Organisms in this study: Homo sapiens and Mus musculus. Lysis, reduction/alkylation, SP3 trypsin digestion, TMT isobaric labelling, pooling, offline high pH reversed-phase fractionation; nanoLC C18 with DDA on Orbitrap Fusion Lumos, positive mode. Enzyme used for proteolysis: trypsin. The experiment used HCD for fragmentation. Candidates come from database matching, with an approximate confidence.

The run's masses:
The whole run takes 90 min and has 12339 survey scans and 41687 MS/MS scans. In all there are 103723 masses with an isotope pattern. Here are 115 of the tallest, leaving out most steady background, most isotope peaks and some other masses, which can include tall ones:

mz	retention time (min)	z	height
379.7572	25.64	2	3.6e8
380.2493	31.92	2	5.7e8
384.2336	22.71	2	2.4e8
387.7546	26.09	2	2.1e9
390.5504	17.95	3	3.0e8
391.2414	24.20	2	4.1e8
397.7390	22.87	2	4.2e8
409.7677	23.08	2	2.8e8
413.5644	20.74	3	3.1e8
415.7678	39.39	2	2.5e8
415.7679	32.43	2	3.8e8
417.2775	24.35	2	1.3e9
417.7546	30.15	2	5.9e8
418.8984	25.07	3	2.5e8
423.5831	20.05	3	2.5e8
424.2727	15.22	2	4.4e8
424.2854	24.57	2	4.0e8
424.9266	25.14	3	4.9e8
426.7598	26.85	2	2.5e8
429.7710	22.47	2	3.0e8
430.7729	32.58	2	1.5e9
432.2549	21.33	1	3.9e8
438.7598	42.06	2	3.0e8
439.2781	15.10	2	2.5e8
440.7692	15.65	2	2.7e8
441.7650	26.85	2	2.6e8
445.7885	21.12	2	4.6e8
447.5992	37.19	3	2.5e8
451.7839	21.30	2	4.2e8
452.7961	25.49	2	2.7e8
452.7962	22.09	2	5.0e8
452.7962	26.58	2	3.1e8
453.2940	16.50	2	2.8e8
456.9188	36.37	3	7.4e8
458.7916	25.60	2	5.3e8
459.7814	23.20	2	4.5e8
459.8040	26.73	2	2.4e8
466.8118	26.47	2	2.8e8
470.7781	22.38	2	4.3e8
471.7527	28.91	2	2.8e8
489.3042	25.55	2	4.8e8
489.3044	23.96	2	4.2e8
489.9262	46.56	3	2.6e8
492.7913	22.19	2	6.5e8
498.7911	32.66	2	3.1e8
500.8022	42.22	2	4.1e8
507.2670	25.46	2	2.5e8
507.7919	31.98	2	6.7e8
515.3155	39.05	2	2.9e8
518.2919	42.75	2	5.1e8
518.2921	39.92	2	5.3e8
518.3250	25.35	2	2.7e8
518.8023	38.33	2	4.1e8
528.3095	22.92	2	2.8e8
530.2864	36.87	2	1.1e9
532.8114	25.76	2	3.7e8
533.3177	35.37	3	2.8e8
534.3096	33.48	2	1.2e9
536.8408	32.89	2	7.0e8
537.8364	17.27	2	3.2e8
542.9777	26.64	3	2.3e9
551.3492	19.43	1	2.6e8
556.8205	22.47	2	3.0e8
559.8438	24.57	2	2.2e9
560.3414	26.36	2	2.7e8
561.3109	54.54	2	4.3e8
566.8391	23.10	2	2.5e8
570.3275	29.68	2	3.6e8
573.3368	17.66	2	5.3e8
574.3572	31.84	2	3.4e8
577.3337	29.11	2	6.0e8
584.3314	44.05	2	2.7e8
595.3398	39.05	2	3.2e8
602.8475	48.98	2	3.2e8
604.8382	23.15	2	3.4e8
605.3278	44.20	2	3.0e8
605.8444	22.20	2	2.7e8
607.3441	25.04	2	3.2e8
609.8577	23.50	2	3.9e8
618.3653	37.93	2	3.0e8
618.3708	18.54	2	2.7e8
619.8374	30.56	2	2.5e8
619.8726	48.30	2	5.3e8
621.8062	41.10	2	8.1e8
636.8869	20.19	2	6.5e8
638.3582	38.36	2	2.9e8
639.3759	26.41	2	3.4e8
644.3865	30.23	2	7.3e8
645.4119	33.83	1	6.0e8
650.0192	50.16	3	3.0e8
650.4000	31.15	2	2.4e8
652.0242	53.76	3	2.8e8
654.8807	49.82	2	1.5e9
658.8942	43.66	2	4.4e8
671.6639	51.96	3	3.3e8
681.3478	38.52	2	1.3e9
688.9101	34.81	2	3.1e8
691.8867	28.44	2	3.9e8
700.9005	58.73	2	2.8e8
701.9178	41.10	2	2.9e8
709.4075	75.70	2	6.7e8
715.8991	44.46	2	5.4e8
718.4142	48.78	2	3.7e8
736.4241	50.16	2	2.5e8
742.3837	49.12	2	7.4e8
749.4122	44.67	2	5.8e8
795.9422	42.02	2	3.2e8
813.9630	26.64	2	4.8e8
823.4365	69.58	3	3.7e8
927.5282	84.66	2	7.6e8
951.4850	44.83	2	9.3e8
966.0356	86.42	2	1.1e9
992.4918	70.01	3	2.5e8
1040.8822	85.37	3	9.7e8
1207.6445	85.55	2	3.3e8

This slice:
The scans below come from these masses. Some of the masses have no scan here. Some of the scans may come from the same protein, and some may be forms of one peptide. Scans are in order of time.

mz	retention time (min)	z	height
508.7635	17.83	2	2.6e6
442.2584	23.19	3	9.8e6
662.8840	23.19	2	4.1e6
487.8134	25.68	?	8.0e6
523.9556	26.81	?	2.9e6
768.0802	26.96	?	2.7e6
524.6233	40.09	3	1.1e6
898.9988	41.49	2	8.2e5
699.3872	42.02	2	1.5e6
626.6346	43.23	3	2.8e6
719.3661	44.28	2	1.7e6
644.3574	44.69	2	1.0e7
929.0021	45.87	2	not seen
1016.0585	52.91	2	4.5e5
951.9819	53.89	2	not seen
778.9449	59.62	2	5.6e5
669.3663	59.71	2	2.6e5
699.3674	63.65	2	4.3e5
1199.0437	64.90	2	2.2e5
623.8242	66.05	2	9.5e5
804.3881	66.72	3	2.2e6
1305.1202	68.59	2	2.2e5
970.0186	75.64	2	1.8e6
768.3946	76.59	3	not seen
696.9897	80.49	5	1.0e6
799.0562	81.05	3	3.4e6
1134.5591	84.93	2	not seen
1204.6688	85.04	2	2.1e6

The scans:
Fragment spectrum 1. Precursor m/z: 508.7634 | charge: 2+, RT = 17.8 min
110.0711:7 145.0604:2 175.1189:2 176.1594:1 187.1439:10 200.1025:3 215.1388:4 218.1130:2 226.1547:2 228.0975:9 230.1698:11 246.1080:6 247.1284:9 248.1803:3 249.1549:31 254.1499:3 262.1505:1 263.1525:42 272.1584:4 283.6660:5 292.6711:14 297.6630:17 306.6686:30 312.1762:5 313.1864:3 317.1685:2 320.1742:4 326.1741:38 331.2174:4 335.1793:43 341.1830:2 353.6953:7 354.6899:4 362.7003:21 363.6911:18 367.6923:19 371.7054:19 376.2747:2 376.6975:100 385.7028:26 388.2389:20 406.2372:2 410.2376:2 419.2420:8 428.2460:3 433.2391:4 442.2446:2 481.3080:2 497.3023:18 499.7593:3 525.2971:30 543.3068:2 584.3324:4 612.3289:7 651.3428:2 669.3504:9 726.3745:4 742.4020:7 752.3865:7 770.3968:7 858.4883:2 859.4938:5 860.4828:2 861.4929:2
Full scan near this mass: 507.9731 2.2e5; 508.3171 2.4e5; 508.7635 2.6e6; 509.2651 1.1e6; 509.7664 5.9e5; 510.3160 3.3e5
Best hit: [+229.1629]-TGHSGTLD
Est. probability: 0.99
Protein: H/ACA ribonucleoprotein complex subunit DKC1 (Dkc1, Q9ESX5)
Assignments:
110.0711  immonium H
145.0604  internal SG
187.1439  internal TL-CO
215.1388  internal TL
228.0975  internal SGT-H2O
230.1698  whole tag
246.1080  internal SGT
247.1284  y2
254.1499  internal GTL-H2O
272.1584  internal GTL
297.6630  b4-H2O++
306.6686  b4++
326.1741  b5-H2O++
331.2174  b1
335.1793  b5++
376.6975  b6-H2O++
385.7028  b6++
388.2389  b2
433.2391  b7-H2O++
442.2446  b7++
497.3023  a3
499.7593  precursor-H2O++
525.2971  b3
584.3324  a4
612.3289  b4
651.3428  b5-H2O
669.3504  b5
742.4020  a6
752.3865  b6-H2O
770.3968  b6

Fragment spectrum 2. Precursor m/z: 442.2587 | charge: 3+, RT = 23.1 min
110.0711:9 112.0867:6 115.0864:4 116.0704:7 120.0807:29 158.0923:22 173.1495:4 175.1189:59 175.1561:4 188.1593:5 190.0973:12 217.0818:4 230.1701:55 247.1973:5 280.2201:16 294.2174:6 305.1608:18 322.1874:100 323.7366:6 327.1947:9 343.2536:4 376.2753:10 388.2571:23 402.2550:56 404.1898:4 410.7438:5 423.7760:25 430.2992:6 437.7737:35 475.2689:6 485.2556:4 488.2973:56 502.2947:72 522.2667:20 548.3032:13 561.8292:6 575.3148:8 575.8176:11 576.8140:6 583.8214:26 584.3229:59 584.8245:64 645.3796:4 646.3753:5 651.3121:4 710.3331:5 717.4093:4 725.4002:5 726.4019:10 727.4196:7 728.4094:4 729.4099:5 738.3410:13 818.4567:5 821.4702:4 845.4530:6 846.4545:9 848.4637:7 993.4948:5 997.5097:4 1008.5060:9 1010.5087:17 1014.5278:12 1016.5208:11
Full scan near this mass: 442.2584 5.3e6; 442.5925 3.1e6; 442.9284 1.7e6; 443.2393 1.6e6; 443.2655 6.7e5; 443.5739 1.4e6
Best hit: [+229.1629]-K[+229.1629]SEAEFR
Est. probability: 0.99
Protein: Transcription elongation factor SPT6 (Supt6h, Q62383)
Assignments:
112.0867  immonium R-NH3
120.0807  immonium F
158.0923  y1-NH3
175.1189  y1
217.0818  internal SE
230.1701  whole tag
294.2174  b1++
305.1608  y2-NH3
322.1874  y2
402.2550  b3++
437.7737  b4++
502.2947  b5++
522.2667  y4
651.3121  y5
738.3410  y6

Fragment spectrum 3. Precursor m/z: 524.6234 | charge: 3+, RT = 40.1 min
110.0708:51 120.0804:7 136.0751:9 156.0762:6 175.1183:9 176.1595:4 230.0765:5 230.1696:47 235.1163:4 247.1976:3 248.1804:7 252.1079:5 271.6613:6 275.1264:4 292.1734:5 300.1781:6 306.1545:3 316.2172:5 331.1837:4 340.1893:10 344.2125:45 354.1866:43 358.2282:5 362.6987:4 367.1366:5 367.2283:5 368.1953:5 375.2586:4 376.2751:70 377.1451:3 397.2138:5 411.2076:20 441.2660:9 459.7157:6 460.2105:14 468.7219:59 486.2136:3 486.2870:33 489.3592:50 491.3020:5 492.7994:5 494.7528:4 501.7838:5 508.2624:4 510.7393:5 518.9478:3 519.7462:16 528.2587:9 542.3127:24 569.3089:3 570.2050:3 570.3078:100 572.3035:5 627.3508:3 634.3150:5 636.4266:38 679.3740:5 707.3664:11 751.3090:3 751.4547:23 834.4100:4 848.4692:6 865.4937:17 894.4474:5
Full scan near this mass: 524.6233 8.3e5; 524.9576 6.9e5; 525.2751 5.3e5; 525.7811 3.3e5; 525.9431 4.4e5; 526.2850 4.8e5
Best hit: [+229.1629]-NPEHNDFLK[+229.1629]
Est. probability: 0.99
Protein: Septin-2 (Septin2, P42208)
Assignments:
110.0708  immonium H
120.0804  immonium F
230.0765  internal ND
230.1696  whole tag
252.1079  internal HN
316.2172  a1
344.2125  b1
354.1866  b4++
367.1366  internal HND
367.2283  y4-H2O++
376.2751  y1
377.1451  internal NDF
411.2076  b5++
441.2660  b2
459.7157  b6-H2O++
460.2105  b6-NH3++
468.7219  b6++
489.3592  y2
501.7838  y6++
518.9478  precursor-NH3+++
542.3127  a3
570.3078  b3
636.4266  y3
679.3740  a4
707.3664  b4
751.4547  y4
848.4692  y5-NH3
865.4937  y5

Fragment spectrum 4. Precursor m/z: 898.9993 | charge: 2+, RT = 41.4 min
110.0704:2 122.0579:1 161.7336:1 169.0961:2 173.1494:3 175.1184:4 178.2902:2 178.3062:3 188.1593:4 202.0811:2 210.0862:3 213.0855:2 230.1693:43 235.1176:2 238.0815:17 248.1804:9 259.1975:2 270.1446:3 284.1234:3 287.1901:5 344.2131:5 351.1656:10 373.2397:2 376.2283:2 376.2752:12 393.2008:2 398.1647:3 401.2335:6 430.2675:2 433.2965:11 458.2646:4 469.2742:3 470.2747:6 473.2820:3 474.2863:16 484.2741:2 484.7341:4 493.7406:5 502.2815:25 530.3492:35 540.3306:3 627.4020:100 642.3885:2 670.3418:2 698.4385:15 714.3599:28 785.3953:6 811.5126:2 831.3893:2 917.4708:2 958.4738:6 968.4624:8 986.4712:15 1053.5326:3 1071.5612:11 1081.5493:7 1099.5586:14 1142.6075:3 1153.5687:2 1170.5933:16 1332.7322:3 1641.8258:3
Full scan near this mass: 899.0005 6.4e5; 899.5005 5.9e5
Best hit: [+229.1629]-GGGTPDANSLAPPGK[+229.1629]
Est. probability: 0.99
Protein: Pygopus homolog 2 (PYGO2, Q9BRQ0, Homo sapiens)
Assignments:
169.0961  internal AP
202.0811  internal NS
213.0855  internal PD
230.1693  whole tag
259.1975  a1
284.1234  internal PDA
287.1901  b1
344.2131  b2
373.2397  a3
376.2752  y1
398.1647  internal PDAN
401.2335  b3
433.2965  y2
474.2863  a4
484.2741  b4-H2O
502.2815  b4
530.3492  y3
627.4020  y4
698.4385  y5
714.3599  b6
785.3953  b7
958.4738  a9
968.4624  b9-H2O
986.4712  b9
1071.5612  a10
1081.5493  b10-H2O
1099.5586  b10
1153.5687  b11-NH3
1170.5933  b11

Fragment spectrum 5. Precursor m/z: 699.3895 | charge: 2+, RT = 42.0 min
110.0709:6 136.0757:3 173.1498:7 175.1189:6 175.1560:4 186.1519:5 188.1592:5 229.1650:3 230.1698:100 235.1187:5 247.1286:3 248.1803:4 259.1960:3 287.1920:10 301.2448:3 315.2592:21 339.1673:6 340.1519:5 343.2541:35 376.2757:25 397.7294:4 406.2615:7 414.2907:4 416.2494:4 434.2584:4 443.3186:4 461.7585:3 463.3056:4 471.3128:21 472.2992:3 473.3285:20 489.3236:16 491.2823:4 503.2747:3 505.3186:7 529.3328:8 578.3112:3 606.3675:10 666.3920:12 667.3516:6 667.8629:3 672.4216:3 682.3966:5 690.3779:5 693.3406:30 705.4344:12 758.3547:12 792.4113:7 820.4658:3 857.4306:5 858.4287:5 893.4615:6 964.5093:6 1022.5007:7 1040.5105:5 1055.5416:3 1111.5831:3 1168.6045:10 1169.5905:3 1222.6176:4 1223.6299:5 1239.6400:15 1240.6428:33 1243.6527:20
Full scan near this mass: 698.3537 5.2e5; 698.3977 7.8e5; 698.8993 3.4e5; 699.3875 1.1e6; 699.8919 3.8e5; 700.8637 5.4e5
Best hit: [+229.1629]-GFGSDVTEK[+229.1629]
Est. probability: 0.99
Protein: Ethanolamine kinase 1 (Etnk1, Q9D4V0)
Assignments:
230.1698  whole tag
259.1960  a1
287.1920  b1
376.2757  y1
406.2615  a2
416.2494  b2-H2O
434.2584  b2
491.2823  b3
505.3186  y2
578.3112  b4
606.3675  y3
690.3779  precursor-H2O++
693.3406  b5
705.4344  y4
792.4113  b6
820.4658  y5
893.4615  b7
964.5093  y7
1022.5007  b8
1111.5831  y8

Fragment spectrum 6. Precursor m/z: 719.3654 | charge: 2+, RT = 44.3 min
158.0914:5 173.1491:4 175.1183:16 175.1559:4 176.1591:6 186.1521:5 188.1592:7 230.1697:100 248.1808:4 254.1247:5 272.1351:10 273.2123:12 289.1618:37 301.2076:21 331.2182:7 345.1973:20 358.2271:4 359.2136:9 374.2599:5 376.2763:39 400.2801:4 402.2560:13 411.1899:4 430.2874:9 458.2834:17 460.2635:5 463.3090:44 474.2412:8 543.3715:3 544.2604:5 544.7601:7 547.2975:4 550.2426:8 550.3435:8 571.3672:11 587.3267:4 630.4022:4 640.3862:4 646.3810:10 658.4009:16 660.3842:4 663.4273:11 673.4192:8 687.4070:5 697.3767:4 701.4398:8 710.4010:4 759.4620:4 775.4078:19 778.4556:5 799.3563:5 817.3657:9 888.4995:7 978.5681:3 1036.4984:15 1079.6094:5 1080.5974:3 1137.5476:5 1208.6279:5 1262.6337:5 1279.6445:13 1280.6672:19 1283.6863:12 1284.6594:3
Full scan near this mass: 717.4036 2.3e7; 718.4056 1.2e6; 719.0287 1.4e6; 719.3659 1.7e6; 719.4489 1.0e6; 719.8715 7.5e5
Best hit: [+229.1629]-ATPFIEC[+57.0215]SGAR
Est. probability: 0.90
Protein: Type IV collagen alpha 6 chain (Col4a6, Q9ESQ1)
Assignments:
158.0914  y1-NH3
175.1183  y1
230.1697  whole tag
273.2123  a1
301.2076  b1
374.2599  a2
402.2560  b2
550.2426  y5
646.3810  b4
759.4620  b5
888.4995  b6
1036.4984  y9
1137.5476  y10

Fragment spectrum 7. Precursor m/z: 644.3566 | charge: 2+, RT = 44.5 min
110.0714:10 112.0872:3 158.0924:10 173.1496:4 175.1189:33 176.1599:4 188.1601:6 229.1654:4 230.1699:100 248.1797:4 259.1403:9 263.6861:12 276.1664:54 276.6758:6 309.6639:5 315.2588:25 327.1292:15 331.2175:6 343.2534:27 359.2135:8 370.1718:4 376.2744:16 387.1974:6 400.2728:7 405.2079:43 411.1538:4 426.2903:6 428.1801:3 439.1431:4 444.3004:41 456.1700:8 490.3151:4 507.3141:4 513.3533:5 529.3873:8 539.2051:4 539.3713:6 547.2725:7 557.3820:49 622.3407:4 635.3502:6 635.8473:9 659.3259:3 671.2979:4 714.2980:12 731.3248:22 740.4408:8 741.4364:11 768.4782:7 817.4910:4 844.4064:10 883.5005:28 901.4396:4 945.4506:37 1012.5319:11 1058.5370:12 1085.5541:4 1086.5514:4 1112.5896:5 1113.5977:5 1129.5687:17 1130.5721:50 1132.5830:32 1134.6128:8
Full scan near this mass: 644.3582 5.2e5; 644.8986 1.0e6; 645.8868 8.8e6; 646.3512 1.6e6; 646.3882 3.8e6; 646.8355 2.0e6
Best hit: [+229.1629]-ITLPNDETR
Est. probability: 0.99
Protein: Ubiquitin conjugation factor E4 B (Ube4b, Q9ES00)
Assignments:
112.0872  immonium R-NH3
158.0924  y1-NH3
175.1189  y1
230.1699  whole tag
259.1403  y2-NH3
276.1664  y2
315.2588  a1
327.1292  internal PND
343.2534  b1
387.1974  y3-H2O
405.2079  y3
426.2903  b2-H2O
444.3004  b2
456.1700  internal PNDE
529.3873  a3
539.3713  b3-H2O
557.3820  b3
635.3502  precursor-H2O++
635.8473  precursor-NH3++
714.2980  y6-NH3
731.3248  y6
768.4782  b5
844.4064  y7
883.5005  b6
945.4506  y8
1012.5319  b7
1113.5977  b8

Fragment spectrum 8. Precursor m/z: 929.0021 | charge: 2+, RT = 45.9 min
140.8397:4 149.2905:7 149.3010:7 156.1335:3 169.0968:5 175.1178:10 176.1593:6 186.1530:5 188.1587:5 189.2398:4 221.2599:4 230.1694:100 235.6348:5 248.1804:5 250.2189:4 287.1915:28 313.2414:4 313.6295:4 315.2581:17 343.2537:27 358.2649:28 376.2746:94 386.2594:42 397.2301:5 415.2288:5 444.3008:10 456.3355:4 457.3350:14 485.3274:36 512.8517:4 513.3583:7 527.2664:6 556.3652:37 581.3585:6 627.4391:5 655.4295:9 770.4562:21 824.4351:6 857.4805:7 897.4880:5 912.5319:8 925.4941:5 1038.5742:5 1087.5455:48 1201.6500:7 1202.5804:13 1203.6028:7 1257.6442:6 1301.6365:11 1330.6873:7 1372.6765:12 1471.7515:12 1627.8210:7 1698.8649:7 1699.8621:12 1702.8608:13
Best hit: [+229.1629]-GVVAVDSTANGGPALGSR
Est. probability: 0.99
Protein: Amino acid transporter (Slc1a5, Q5U647)
Assignments:
169.0968  internal PA
175.1178  y1
230.1694  whole tag
287.1915  b1
358.2649  a2
386.2594  b2
415.2288  y4-NH3
457.3350  a3
485.3274  b3
556.3652  b4
627.4391  a5
655.4295  b5
770.4562  b6
857.4805  b7
1087.5455  y12
1202.5804  y13
1257.6442  b12
1301.6365  y14
1372.6765  y15
1471.7515  y16

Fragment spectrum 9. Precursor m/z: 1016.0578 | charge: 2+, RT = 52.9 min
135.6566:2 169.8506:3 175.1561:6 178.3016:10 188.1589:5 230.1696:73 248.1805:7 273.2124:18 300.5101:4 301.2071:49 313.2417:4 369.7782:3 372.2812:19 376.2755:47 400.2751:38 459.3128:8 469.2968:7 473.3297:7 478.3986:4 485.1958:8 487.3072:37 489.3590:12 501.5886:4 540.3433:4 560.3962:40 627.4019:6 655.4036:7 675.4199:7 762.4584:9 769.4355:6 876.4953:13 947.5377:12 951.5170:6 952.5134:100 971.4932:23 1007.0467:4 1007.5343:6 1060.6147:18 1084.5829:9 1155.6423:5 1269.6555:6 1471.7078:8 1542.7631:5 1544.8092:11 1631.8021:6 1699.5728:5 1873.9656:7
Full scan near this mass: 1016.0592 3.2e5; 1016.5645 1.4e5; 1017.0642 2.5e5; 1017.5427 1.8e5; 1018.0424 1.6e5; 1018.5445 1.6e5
Best hit: [+229.1629]-AVSPANSDLANSDALK[+229.1629]
Est. probability: 0.99
Protein: Dynamin-1 (Dnm1, P39053)
Assignments:
230.1696  whole tag
273.2124  a1
301.2071  b1
372.2812  a2
376.2755  y1
400.2751  b2
459.3128  a3
469.2968  b3-H2O
485.1958  internal PANSD
487.3072  b3
489.3590  y2
560.3962  y3
627.4019  a5
655.4036  b5
675.4199  y4
762.4584  y5
769.4355  b6
876.4953  y6
947.5377  y7
971.4932  b8
1007.0467  precursor-H2O++
1007.5343  precursor-NH3++
1060.6147  y8
1084.5829  b9
1155.6423  b10
1269.6555  b11
1471.7078  b13
1542.7631  b14
1544.8092  y13

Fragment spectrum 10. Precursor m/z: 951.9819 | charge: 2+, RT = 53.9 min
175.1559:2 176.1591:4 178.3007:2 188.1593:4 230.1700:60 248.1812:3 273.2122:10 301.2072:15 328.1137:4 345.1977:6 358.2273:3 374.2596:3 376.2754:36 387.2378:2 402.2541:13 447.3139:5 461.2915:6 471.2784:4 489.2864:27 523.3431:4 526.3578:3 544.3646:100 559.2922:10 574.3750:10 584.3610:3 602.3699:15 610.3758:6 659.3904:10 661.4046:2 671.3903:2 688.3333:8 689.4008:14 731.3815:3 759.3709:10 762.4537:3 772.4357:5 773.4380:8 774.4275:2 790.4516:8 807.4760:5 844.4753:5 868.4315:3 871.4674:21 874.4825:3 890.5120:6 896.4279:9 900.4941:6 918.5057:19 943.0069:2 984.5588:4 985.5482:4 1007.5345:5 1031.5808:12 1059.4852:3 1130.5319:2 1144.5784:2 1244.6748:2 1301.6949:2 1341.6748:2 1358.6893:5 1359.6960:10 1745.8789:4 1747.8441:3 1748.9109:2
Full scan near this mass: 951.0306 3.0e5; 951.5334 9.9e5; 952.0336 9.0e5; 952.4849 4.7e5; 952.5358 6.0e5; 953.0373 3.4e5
Best hit: [+229.1629]-DVDEAHYAYSFK[+229.1629]
Est. probability: 0.99
Protein: Transcription elongation factor SPT6 (Supt6h, Q62383)
Assignments:
230.1700  whole tag
345.1977  b1
376.2754  y1
523.3431  y2
559.2922  b3
610.3758  y3
688.3333  b4
759.3709  b5
773.4380  y4
844.4753  y5
868.4315  a6
896.4279  b6
1007.5345  y6
1059.4852  b7
1130.5319  b8
Probably co-isolated: [+229.1629]-ATSISTQLPDDPAK[+229.1629], 2+, precursor 951.53. Ions: b2 402.2541, y2 447.3139, b3 489.2864, y3 544.3646, b4 602.3699, y4 659.3904, b5 689.4008, b6 790.4516, y6 871.4674, b7 918.5057, y7 984.5588, b11 1358.6893

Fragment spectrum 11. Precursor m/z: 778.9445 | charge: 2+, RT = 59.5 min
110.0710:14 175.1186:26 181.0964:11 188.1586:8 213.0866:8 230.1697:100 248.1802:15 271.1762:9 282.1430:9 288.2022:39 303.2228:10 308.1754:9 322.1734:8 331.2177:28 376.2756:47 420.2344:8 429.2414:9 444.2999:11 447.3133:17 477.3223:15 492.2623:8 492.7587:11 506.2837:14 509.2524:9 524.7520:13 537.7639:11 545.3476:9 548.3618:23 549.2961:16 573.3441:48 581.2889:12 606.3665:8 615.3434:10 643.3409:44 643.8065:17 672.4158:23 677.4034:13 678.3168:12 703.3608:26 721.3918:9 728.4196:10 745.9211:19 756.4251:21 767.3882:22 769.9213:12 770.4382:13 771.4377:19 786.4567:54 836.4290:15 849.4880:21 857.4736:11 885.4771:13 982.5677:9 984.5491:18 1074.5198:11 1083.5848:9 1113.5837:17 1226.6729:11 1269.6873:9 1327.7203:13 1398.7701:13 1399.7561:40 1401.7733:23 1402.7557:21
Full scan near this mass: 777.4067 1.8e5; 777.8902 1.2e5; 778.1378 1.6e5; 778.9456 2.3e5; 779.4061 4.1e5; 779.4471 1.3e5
Best hit: [+229.1629]-TLEVNPVTGEIR
Est. probability: 0.99
Protein: MKIAA1621 protein (Pcdhb17, Q80TB2)
Assignments:
175.1186  y1
230.1697  whole tag
271.1762  y2-NH3
288.2022  y2
303.2228  a1
331.2177  b1
444.2999  b2
545.3476  a3
573.3441  b3
672.4158  b4
770.4382  precursor-NH3++
771.4377  y7
786.4567  b5
885.4771  y8
982.5677  b7
984.5491  y9
1113.5837  y10
1226.6729  y11
1269.6873  b10
Probably co-isolated: [+229.1629]-EFHITC[+57.0215]GPDSLATETAK[+229.1629], 3+, precursor 779.07. Ions: y1 376.2756, y2 447.3133, b2 506.2837, y3 548.3618, b3 643.3409, y4 677.4034, b4 756.4251, y6 849.4880, b5 857.4736, b7 1074.5198

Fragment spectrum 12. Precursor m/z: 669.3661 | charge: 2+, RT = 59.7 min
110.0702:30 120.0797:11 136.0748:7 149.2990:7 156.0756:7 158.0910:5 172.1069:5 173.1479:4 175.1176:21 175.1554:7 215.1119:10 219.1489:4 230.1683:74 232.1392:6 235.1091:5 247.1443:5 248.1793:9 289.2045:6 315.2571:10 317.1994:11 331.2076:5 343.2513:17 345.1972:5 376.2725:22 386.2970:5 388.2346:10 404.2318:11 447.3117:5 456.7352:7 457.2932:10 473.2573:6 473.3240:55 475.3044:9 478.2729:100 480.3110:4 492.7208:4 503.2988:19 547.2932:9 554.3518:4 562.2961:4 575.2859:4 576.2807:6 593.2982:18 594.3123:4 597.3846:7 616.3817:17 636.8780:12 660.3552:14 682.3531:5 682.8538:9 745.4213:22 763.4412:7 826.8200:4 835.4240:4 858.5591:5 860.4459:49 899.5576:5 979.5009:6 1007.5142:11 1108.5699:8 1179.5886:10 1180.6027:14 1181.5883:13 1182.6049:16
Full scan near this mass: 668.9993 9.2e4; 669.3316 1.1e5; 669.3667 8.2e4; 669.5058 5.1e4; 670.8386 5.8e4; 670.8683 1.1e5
Best hit: [+229.1629]-SSVLEN[+0.9840]FVGR
Est. probability: 0.99
Protein: Dynamin-1 (Dnm1, P39053) (or a close relative)
Assignments:
120.0797  immonium F
158.0910  y1-NH3
175.1176  y1
215.1119  y2-NH3
219.1489  internal FV-CO
230.1683  whole tag
232.1392  y2
247.1443  internal FV
289.2045  a1
317.1994  b1
331.2076  y3
404.2318  b2
475.3044  a3
478.2729  y4
503.2988  b3
576.2807  y5-NH3
593.2982  y5
616.3817  b4
660.3552  precursor-H2O++
745.4213  b5
835.4240  y7
860.4459  b6
1007.5142  b7

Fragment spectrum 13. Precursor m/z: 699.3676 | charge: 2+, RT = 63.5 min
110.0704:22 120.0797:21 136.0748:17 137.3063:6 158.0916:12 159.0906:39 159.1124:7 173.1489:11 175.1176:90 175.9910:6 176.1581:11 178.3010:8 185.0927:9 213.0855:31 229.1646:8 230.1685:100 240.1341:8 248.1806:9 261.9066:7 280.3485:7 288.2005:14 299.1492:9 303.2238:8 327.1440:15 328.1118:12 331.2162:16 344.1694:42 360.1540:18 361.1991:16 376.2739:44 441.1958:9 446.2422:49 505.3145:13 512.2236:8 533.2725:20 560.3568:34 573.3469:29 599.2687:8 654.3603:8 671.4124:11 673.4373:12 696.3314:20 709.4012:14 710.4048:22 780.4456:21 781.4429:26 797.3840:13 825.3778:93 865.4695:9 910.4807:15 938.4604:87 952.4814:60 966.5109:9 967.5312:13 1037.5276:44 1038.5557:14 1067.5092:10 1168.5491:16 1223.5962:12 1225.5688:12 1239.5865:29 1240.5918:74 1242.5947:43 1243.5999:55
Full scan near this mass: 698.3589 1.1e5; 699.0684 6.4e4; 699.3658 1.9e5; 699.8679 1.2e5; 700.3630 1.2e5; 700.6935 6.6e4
Best hit: [+229.1629]-TDSYELVWR
Est. probability: 0.99
Protein: Brother of CDO (Boc, Q6AZB0)
Assignments:
136.0748  immonium Y
158.0916  y1-NH3
159.0906  immonium W
175.1176  y1
230.1685  whole tag
303.2238  a1
331.2162  b1
344.1694  y2-NH3
361.1991  y2
446.2422  b2
533.2725  b3
573.3469  y4
696.3314  b4
797.3840  a5
825.3778  b5
938.4604  b6
952.4814  y7
1037.5276  b7
1067.5092  y8
1223.5962  b8

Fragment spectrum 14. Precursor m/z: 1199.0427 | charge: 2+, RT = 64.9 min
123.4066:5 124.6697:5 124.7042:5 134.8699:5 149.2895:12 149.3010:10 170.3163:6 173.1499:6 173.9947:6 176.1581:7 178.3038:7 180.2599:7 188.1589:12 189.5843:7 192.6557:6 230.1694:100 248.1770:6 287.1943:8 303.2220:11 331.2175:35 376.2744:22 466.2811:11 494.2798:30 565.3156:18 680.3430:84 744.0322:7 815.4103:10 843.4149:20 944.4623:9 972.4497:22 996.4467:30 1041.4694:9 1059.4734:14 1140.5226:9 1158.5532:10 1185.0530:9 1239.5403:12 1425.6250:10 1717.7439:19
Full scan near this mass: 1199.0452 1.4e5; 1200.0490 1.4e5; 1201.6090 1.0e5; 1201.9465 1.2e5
Best hit: [+229.1629]-ESPLM[+15.9949]SM[+15.9949]DSWFSC[+57.0215]DSK[+229.1629]
Est. probability: 0.60
Protein: StAR-related lipid transfer protein 9 (STARD9, Q9P2P6, Homo sapiens), if the peptide is right
Assignments:
230.1694  whole tag
331.2175  a1
376.2744  y1
972.4497  y6
1140.5226  y7-H2O
1158.5532  y7
1239.5403  b9
1425.6250  b10

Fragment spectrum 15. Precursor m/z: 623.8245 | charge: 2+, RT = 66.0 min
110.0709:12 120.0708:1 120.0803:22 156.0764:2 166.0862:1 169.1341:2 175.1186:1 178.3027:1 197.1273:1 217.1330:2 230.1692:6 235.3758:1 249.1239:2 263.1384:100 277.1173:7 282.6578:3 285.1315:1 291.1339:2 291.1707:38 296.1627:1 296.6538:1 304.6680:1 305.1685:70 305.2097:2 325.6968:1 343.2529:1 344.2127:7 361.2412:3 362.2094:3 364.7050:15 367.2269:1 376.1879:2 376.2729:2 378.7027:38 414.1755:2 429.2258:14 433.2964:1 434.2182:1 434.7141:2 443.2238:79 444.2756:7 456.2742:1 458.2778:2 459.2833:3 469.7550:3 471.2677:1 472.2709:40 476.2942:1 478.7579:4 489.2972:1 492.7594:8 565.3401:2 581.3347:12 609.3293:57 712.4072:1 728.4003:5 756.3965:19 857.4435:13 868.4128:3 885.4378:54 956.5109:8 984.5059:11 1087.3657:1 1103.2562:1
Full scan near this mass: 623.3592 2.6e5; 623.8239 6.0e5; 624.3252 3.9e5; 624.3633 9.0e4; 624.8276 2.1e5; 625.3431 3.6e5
Best hit: [+229.1629]-NQHFEVPF
Est. probability: 0.99
Protein: Transcription elongation factor SPT6 (Supt6h, Q62383)
Assignments:
110.0709  immonium H
120.0803  immonium F
166.0862  y1
169.1341  internal VP-CO
197.1273  internal VP
230.1692  whole tag
249.1239  internal FE-CO
263.1384  y2
277.1173  internal FE
285.1315  internal HF
344.2127  b1
362.2094  y3
376.1879  internal FEV
378.7027  b4++
414.1755  internal HFE
434.2182  b5-H2O++
434.7141  b5-NH3++
443.2238  b5++
444.2756  a2
472.2709  b2
492.7594  b6++
581.3347  a3
609.3293  b3
728.4003  a4
756.3965  b4
857.4435  a5
868.4128  b5-NH3
885.4378  b5
956.5109  a6
984.5059  b6

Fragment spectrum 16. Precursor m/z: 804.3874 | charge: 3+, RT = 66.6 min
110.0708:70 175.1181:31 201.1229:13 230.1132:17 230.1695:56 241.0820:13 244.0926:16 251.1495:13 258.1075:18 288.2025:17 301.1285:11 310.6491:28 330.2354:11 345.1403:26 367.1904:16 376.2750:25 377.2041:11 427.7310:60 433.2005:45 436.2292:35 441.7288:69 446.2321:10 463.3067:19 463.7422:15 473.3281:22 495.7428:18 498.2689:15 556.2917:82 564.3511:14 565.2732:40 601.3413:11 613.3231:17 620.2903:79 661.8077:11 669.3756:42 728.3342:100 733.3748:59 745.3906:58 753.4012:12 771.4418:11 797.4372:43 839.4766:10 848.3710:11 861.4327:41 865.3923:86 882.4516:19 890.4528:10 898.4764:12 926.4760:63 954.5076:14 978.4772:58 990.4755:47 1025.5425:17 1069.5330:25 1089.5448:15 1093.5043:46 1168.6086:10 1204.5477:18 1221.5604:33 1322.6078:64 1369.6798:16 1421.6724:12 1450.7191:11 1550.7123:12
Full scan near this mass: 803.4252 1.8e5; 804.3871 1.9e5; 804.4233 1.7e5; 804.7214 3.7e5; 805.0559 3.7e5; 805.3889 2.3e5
Best hit: [+229.1629]-M[+15.9949]QDLQEVTQDLHYENFR
Est. probability: 0.99
Protein: Septin-2 (Septin2, P42208)
Assignments:
110.0708  immonium H
175.1181  y1
201.1229  internal VT
230.1132  internal TQ
230.1695  whole tag
244.0926  internal QD
251.1495  internal LH
258.1075  internal QE
301.1285  internal HY
345.1403  internal TQD
377.2041  b1
433.2005  y6++
436.2292  y3
556.2917  b3-CH4SO
565.2732  y4
620.2903  b3
661.8077  y10++
669.3756  b4-CH4SO
728.3342  y5
733.3748  b4
797.4372  b5-CH4SO
848.3710  y6-NH3
861.4327  b5
865.3923  y6
926.4760  b6-CH4SO
978.4772  y7
990.4755  b6
1025.5425  b7-CH4SO
1089.5448  b7
1093.5043  y8
1221.5604  y9
1322.6078  y10
1369.6798  b10-CH4SO
1421.6724  y11
1550.7123  y12

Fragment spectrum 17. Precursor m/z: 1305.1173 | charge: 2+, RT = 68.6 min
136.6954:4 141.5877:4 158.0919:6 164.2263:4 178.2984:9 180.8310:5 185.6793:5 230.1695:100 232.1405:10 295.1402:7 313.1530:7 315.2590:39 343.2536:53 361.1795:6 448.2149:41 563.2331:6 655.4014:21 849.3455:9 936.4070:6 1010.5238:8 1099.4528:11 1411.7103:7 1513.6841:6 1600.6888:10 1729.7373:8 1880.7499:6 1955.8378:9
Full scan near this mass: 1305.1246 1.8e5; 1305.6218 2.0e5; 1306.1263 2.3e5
Best hit: [+229.1629]-LPTNPEESWQVYSSAQDSEGR
Est. probability: 0.99
Protein: Noelin (Olfm1, O88998)
Assignments:
158.0919  y1-NH3
230.1695  whole tag
232.1405  y2
295.1402  internal PTN-H2O
313.1530  internal PTN
315.2590  a1
343.2536  b1
361.1795  y3
448.2149  y4
563.2331  y5
655.4014  b4
936.4070  y9
1010.5238  b7
1099.4528  y10
1411.7103  b10

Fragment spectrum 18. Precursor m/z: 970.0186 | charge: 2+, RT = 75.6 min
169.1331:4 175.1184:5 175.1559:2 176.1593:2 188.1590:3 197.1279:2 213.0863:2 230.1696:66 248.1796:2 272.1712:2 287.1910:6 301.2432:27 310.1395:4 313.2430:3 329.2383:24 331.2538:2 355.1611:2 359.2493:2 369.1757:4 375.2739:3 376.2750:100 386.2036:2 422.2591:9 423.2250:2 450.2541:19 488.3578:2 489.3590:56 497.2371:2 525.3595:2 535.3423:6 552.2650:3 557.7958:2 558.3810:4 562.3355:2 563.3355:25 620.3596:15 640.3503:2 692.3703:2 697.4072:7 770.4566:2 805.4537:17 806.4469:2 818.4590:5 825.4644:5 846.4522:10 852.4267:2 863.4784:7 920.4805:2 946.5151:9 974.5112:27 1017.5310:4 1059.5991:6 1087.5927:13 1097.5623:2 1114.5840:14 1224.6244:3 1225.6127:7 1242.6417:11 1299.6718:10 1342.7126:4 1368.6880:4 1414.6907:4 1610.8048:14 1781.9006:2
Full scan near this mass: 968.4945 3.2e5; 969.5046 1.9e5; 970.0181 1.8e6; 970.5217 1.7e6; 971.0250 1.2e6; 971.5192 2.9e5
Best hit: [+229.1629]-VPVGDQPPDIEFQIR
Est. probability: 0.90
Protein: Dynamin-1 (Dnm1, P39053)
Assignments:
175.1184  y1
230.1696  whole tag
301.2432  a1
310.1395  internal PPD
329.2383  b1
369.1757  internal PVGD
423.2250  internal PPDI
497.2371  internal PVGDQ
525.3595  b3
552.2650  internal PPDIE
557.7958  y9++
692.3703  y5
697.4072  b5
805.4537  y6
825.4644  b6
920.4805  y7
1017.5310  y8
1097.5623  y9-NH3
1114.5840  y9
1224.6244  y10-H2O
1225.6127  y10-NH3
1242.6417  y10
1414.6907  y12
1610.8048  y14

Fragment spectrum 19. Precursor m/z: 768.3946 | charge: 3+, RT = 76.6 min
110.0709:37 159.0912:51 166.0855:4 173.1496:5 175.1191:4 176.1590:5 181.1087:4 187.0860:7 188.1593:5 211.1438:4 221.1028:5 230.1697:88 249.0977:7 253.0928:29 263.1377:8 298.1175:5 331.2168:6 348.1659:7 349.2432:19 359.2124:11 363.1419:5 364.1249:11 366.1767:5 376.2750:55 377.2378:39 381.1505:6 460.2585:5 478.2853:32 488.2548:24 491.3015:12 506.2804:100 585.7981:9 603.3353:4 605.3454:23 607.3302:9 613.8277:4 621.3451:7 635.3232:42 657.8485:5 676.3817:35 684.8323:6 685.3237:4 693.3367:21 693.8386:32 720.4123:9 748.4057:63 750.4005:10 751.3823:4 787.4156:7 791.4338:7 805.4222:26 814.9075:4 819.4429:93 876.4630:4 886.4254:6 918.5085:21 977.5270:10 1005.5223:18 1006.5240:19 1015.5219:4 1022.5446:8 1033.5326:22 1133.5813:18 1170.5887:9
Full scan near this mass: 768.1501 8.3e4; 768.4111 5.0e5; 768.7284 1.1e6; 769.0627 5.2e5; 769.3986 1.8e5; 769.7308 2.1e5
Best hit: [+229.1629]-EEFLAWQHDLEANDK[+229.1629]
Est. probability: 0.99
Protein: 5'-AMP-activated protein kinase subunit beta-1 (Prkab1, Q9R078)
Assignments:
110.0709  immonium H
159.0912  immonium W
230.1697  whole tag
253.0928  internal HD
331.2168  a1
359.2124  b1
366.1767  internal HDL
376.2750  y1
381.1505  internal QHD
460.2585  a2
488.2548  b2
491.3015  y2
585.7981  y8++
605.3454  y3
607.3302  a3
635.3232  b3
676.3817  y4
693.3367  b9++
693.8386  b9++ M+1
720.4123  a4
748.4057  b4
787.4156  y5-H2O
805.4222  y5
819.4429  b5
918.5085  y6
977.5270  a6
1005.5223  b6
1006.5240  b6 M+1
1015.5219  y7-H2O
1033.5326  y7
1133.5813  b7
1170.5887  y8

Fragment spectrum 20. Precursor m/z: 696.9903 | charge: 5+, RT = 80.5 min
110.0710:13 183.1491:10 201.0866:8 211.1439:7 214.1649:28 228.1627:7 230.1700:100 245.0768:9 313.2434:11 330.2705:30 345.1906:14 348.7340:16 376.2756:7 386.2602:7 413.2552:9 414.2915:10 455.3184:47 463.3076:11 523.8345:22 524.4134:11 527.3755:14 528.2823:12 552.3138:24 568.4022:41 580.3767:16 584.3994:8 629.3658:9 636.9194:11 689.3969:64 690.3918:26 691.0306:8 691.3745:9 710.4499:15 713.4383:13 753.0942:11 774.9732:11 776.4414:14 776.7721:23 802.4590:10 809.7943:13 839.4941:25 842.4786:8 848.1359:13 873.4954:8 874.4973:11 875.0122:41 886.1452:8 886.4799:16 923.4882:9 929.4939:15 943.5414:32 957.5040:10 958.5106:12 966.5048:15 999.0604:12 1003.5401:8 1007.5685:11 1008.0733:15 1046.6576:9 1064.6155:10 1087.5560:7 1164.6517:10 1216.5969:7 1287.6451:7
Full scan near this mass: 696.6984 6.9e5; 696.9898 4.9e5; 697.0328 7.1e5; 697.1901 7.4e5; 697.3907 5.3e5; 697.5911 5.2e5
Best hit: K[+229.1629]PLQEDDVAEIQHAEEFLIK[+229.1629]PESK[+229.1629]
Est. probability: 0.99
Protein: H/ACA ribonucleoprotein complex subunit DKC1 (Dkc1, Q9ESX5)
Assignments:
110.0710  immonium H
183.1491  internal PL-CO
201.0866  internal AE
211.1439  internal PL
228.1627  b2++
230.1700  whole tag
245.0768  internal ED
330.2705  a1
348.7340  b4++
376.2756  y1
413.2552  b5++
455.3184  b2
463.3076  y2
523.8345  y5++
528.2823  b7++
568.4022  b3
580.3767  y6++
629.3658  y12+++
636.9194  y7++
689.3969  y4
710.4499  y8++
774.9732  y9++
776.4414  y16+++
776.7721  y16+++ M+1
839.4941  y10++
875.0122  y11++
886.1452  y19+++
886.4799  y19+++ M+1
943.5414  y12++
999.0604  y13-NH3++
1007.5685  y13++
1008.0733  y13++ M+1
1046.6576  y5

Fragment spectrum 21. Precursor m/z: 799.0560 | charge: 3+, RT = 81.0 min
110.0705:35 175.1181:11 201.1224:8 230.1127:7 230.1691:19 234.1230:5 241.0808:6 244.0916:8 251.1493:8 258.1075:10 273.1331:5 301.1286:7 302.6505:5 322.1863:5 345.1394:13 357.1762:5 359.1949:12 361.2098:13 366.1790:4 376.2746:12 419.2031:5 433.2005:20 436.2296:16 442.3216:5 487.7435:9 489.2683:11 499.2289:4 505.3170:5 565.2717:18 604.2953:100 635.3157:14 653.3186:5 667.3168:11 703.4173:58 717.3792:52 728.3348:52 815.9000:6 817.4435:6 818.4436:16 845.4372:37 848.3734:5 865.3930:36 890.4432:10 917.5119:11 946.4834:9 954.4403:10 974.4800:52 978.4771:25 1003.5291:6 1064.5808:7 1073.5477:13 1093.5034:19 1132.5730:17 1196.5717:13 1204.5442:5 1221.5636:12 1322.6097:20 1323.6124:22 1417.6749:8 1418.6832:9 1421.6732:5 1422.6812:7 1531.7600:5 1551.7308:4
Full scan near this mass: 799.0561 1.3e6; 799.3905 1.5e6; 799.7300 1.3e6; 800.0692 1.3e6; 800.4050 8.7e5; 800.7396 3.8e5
Against scan 16, this peptide measures about 15.99 Da lighter. The peaks in common include scan 16's y5, y6, y6++, y7, y8, y9, y10 and y11. Shifted by that mass: that scan's b1 to 361.2098, b3 to 604.2953, b4 to 717.3792, b5 to 845.4372, b6 to 974.4800.
Best hit: [+229.1629]-MQDLQEVTQDLHYENFR
Est. probability: 0.99
Protein: Septin-2 (Septin2, P42208)
Assignments:
110.0705  immonium H
175.1181  y1
201.1224  internal VT
230.1127  internal TQ
230.1691  whole tag
244.0916  internal QD
251.1493  internal LH
258.1075  internal QE
273.1331  internal HY-CO
301.1286  internal HY
322.1863  y2
345.1394  internal TQD
357.1762  internal QDL
361.2098  b1
366.1790  internal DLH
419.2031  y3-NH3
433.2005  y6++
436.2296  y3
489.2683  b2
565.2717  y4
604.2953  b3
717.3792  b4
728.3348  y5
817.4435  a5
845.4372  b5
848.3734  y6-NH3
865.3930  y6
946.4834  a6
974.4800  b6
978.4771  y7
1073.5477  b7
1093.5034  y8
1204.5442  y9-NH3
1221.5636  y9
1322.6097  y10
1323.6124  y10 M+1
1417.6749  b10
1418.6832  b10 M+1
1421.6732  y11
1422.6812  y11 M+1

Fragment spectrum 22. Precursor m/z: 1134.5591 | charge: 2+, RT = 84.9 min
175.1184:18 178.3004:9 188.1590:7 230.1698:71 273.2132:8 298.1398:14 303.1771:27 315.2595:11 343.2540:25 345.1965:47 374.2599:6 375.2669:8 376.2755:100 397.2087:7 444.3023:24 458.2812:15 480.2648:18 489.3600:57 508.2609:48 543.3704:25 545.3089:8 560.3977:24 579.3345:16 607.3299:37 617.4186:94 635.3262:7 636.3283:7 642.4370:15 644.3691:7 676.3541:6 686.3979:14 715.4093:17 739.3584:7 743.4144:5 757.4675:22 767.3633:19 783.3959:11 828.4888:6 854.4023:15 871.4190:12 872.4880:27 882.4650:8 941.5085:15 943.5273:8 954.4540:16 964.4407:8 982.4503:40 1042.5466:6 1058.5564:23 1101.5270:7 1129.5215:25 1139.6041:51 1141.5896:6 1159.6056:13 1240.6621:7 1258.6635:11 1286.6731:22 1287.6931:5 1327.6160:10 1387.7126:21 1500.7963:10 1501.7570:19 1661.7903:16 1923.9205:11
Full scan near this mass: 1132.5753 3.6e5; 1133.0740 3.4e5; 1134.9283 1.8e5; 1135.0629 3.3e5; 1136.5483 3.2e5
Best hit: [+229.1629]-DYVC[+57.0215]SQFPTPEAVLEGAR
Est. probability: 0.99
Protein: Transcription elongation factor SPT6 (Supt6h, Q62383)
Assignments:
175.1184  y1
230.1698  whole tag
298.1398  internal PEA
303.1771  y3
345.1965  b1
397.2087  internal PEAV
480.2648  a2
508.2609  b2
545.3089  y5
579.3345  a3
607.3299  b3
635.3262  y12-NH3++
644.3691  y6
715.4093  y7
767.3633  b4
854.4023  b5
941.5085  y9
954.4540  a6
964.4407  b6-H2O
982.4503  b6
1042.5466  y10
1101.5270  a7
1129.5215  b7
1139.6041  y11
1286.6731  y12
1327.6160  b9
1501.7570  y14
1661.7903  y15
1923.9205  y17

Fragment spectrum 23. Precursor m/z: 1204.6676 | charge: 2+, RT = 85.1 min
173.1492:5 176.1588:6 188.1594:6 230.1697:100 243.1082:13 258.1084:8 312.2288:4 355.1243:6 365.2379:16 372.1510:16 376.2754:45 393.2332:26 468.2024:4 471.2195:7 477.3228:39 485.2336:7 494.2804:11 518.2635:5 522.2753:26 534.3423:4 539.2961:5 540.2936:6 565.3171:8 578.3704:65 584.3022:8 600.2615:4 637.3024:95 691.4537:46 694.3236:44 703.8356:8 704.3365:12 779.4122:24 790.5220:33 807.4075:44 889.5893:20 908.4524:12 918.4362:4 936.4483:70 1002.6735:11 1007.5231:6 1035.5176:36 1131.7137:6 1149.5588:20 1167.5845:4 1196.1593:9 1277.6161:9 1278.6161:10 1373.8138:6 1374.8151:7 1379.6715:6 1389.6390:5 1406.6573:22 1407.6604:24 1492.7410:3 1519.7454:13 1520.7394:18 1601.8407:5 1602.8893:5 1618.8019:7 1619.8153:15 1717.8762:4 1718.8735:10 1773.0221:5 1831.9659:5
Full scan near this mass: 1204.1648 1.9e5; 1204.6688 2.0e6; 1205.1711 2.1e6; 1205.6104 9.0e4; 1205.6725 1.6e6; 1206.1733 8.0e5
Best hit: [+229.1629]-YEDGIEVNQEIVVITTK[+229.1629]
Est. probability: 0.99
Protein: H/ACA ribonucleoprotein complex subunit DKC1 (Dkc1, Q9ESX5)
Assignments:
230.1697  whole tag
243.1082  internal NQ
258.1084  internal QE
312.2288  internal IVV
365.2379  a1
372.1510  internal NQE
376.2754  y1
393.2332  b1
471.2195  internal EVNQ
477.3228  y2
485.2336  internal NQEI
494.2804  a2
522.2753  b2
578.3704  y3
637.3024  b3
691.4537  y4
694.3236  b4
779.4122  a5
790.5220  y5
807.4075  b5
889.5893  y6
908.4524  a6
918.4362  b6-H2O
936.4483  b6
1002.6735  y7
1007.5231  a7
1035.5176  b7
1131.7137  y8
1149.5588  b8
1196.1593  precursor-NH3++
1277.6161  b9
1278.6161  b9 M+1
1373.8138  y10
1374.8151  y10 M+1
1389.6390  b10-NH3
1406.6573  b10
1407.6604  b10 M+1
1519.7454  b11
1520.7394  b11 M+1
1618.8019  b12
1717.8762  b13

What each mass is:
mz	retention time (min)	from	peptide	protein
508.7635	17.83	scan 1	[+229.1629]-TGHSGTLD	Dkc1
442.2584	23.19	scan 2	[+229.1629]-K[+229.1629]SEAEFR	Supt6h
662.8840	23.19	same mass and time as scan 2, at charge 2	[+229.1629]-K[+229.1629]SEAEFR	Supt6h
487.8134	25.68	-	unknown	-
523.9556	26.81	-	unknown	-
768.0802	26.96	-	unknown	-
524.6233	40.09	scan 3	[+229.1629]-NPEHNDFLK[+229.1629]	Septin2
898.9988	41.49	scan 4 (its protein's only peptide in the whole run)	[+229.1629]-GGGTPDANSLAPPGK[+229.1629]	PYGO2 (rests on one peptide)
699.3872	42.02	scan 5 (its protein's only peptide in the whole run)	[+229.1629]-GFGSDVTEK[+229.1629]	Etnk1 (rests on one peptide)
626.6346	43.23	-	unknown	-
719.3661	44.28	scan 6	[+229.1629]-ATPFIEC[+57.0215]SGAR	Col4a6
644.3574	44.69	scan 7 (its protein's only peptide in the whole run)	[+229.1629]-ITLPNDETR	Ube4b (rests on one peptide)
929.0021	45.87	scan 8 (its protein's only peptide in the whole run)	[+229.1629]-GVVAVDSTANGGPALGSR	Slc1a5 (rests on one peptide)
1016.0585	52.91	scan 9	[+229.1629]-AVSPANSDLANSDALK[+229.1629]	Dnm1
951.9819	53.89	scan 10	[+229.1629]-DVDEAHYAYSFK[+229.1629]	Supt6h
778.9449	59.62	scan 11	[+229.1629]-TLEVNPVTGEIR	Pcdhb17
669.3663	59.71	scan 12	[+229.1629]-SSVLEN[+0.9840]FVGR	Dnm1 (or a close relative)
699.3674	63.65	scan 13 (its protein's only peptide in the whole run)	[+229.1629]-TDSYELVWR	Boc (rests on one peptide)
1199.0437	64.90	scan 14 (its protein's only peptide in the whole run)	[+229.1629]-ESPLM[+15.9949]SM[+15.9949]DSWFSC[+57.0215]DSK[+229.1629] (uncertain)	STARD9, if the peptide is right (rests on one peptide)
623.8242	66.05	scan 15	[+229.1629]-NQHFEVPF	Supt6h
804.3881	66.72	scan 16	[+229.1629]-M[+15.9949]QDLQEVTQDLHYENFR	Septin2
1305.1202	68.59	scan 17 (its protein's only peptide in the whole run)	[+229.1629]-LPTNPEESWQVYSSAQDSEGR	Olfm1 (rests on one peptide)
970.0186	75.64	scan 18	[+229.1629]-VPVGDQPPDIEFQIR	Dnm1
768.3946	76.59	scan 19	[+229.1629]-EEFLAWQHDLEANDK[+229.1629]	Prkab1
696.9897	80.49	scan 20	K[+229.1629]PLQEDDVAEIQHAEEFLIK[+229.1629]PESK[+229.1629]	Dkc1
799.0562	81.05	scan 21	[+229.1629]-MQDLQEVTQDLHYENFR	Septin2
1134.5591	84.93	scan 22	[+229.1629]-DYVC[+57.0215]SQFPTPEAVLEGAR	Supt6h
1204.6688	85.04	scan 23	[+229.1629]-YEDGIEVNQEIVVITTK[+229.1629]	Dkc1

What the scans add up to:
- Scans 1, 20 and 23: 3 peptides of H/ACA ribonucleoprotein complex subunit DKC1 (Dkc1, Q9ESX5). These scans cover residues 20-43, 118-125 and 323-339 of its 509 residues.
- Scans 2, 10, 15 and 22: 4 peptides of Transcription elongation factor SPT6 (Supt6h, Q62383). These scans cover residues 368-375, 572-589, 627-638 and 898-904 of its 1726 residues.
- Scans 3, 16 and 21: 2 peptides of Septin-2 (Septin2, P42208). These scans cover residues 267-275 and 284-300 of its 361 residues.
- Scans 9, 12 and 18: 3 peptides of Dynamin-1 (Dnm1, P39053). These scans cover residues 45-54, 143-157 and 173-188 of its 867 residues. 1 of the peptides could also come from a close relative.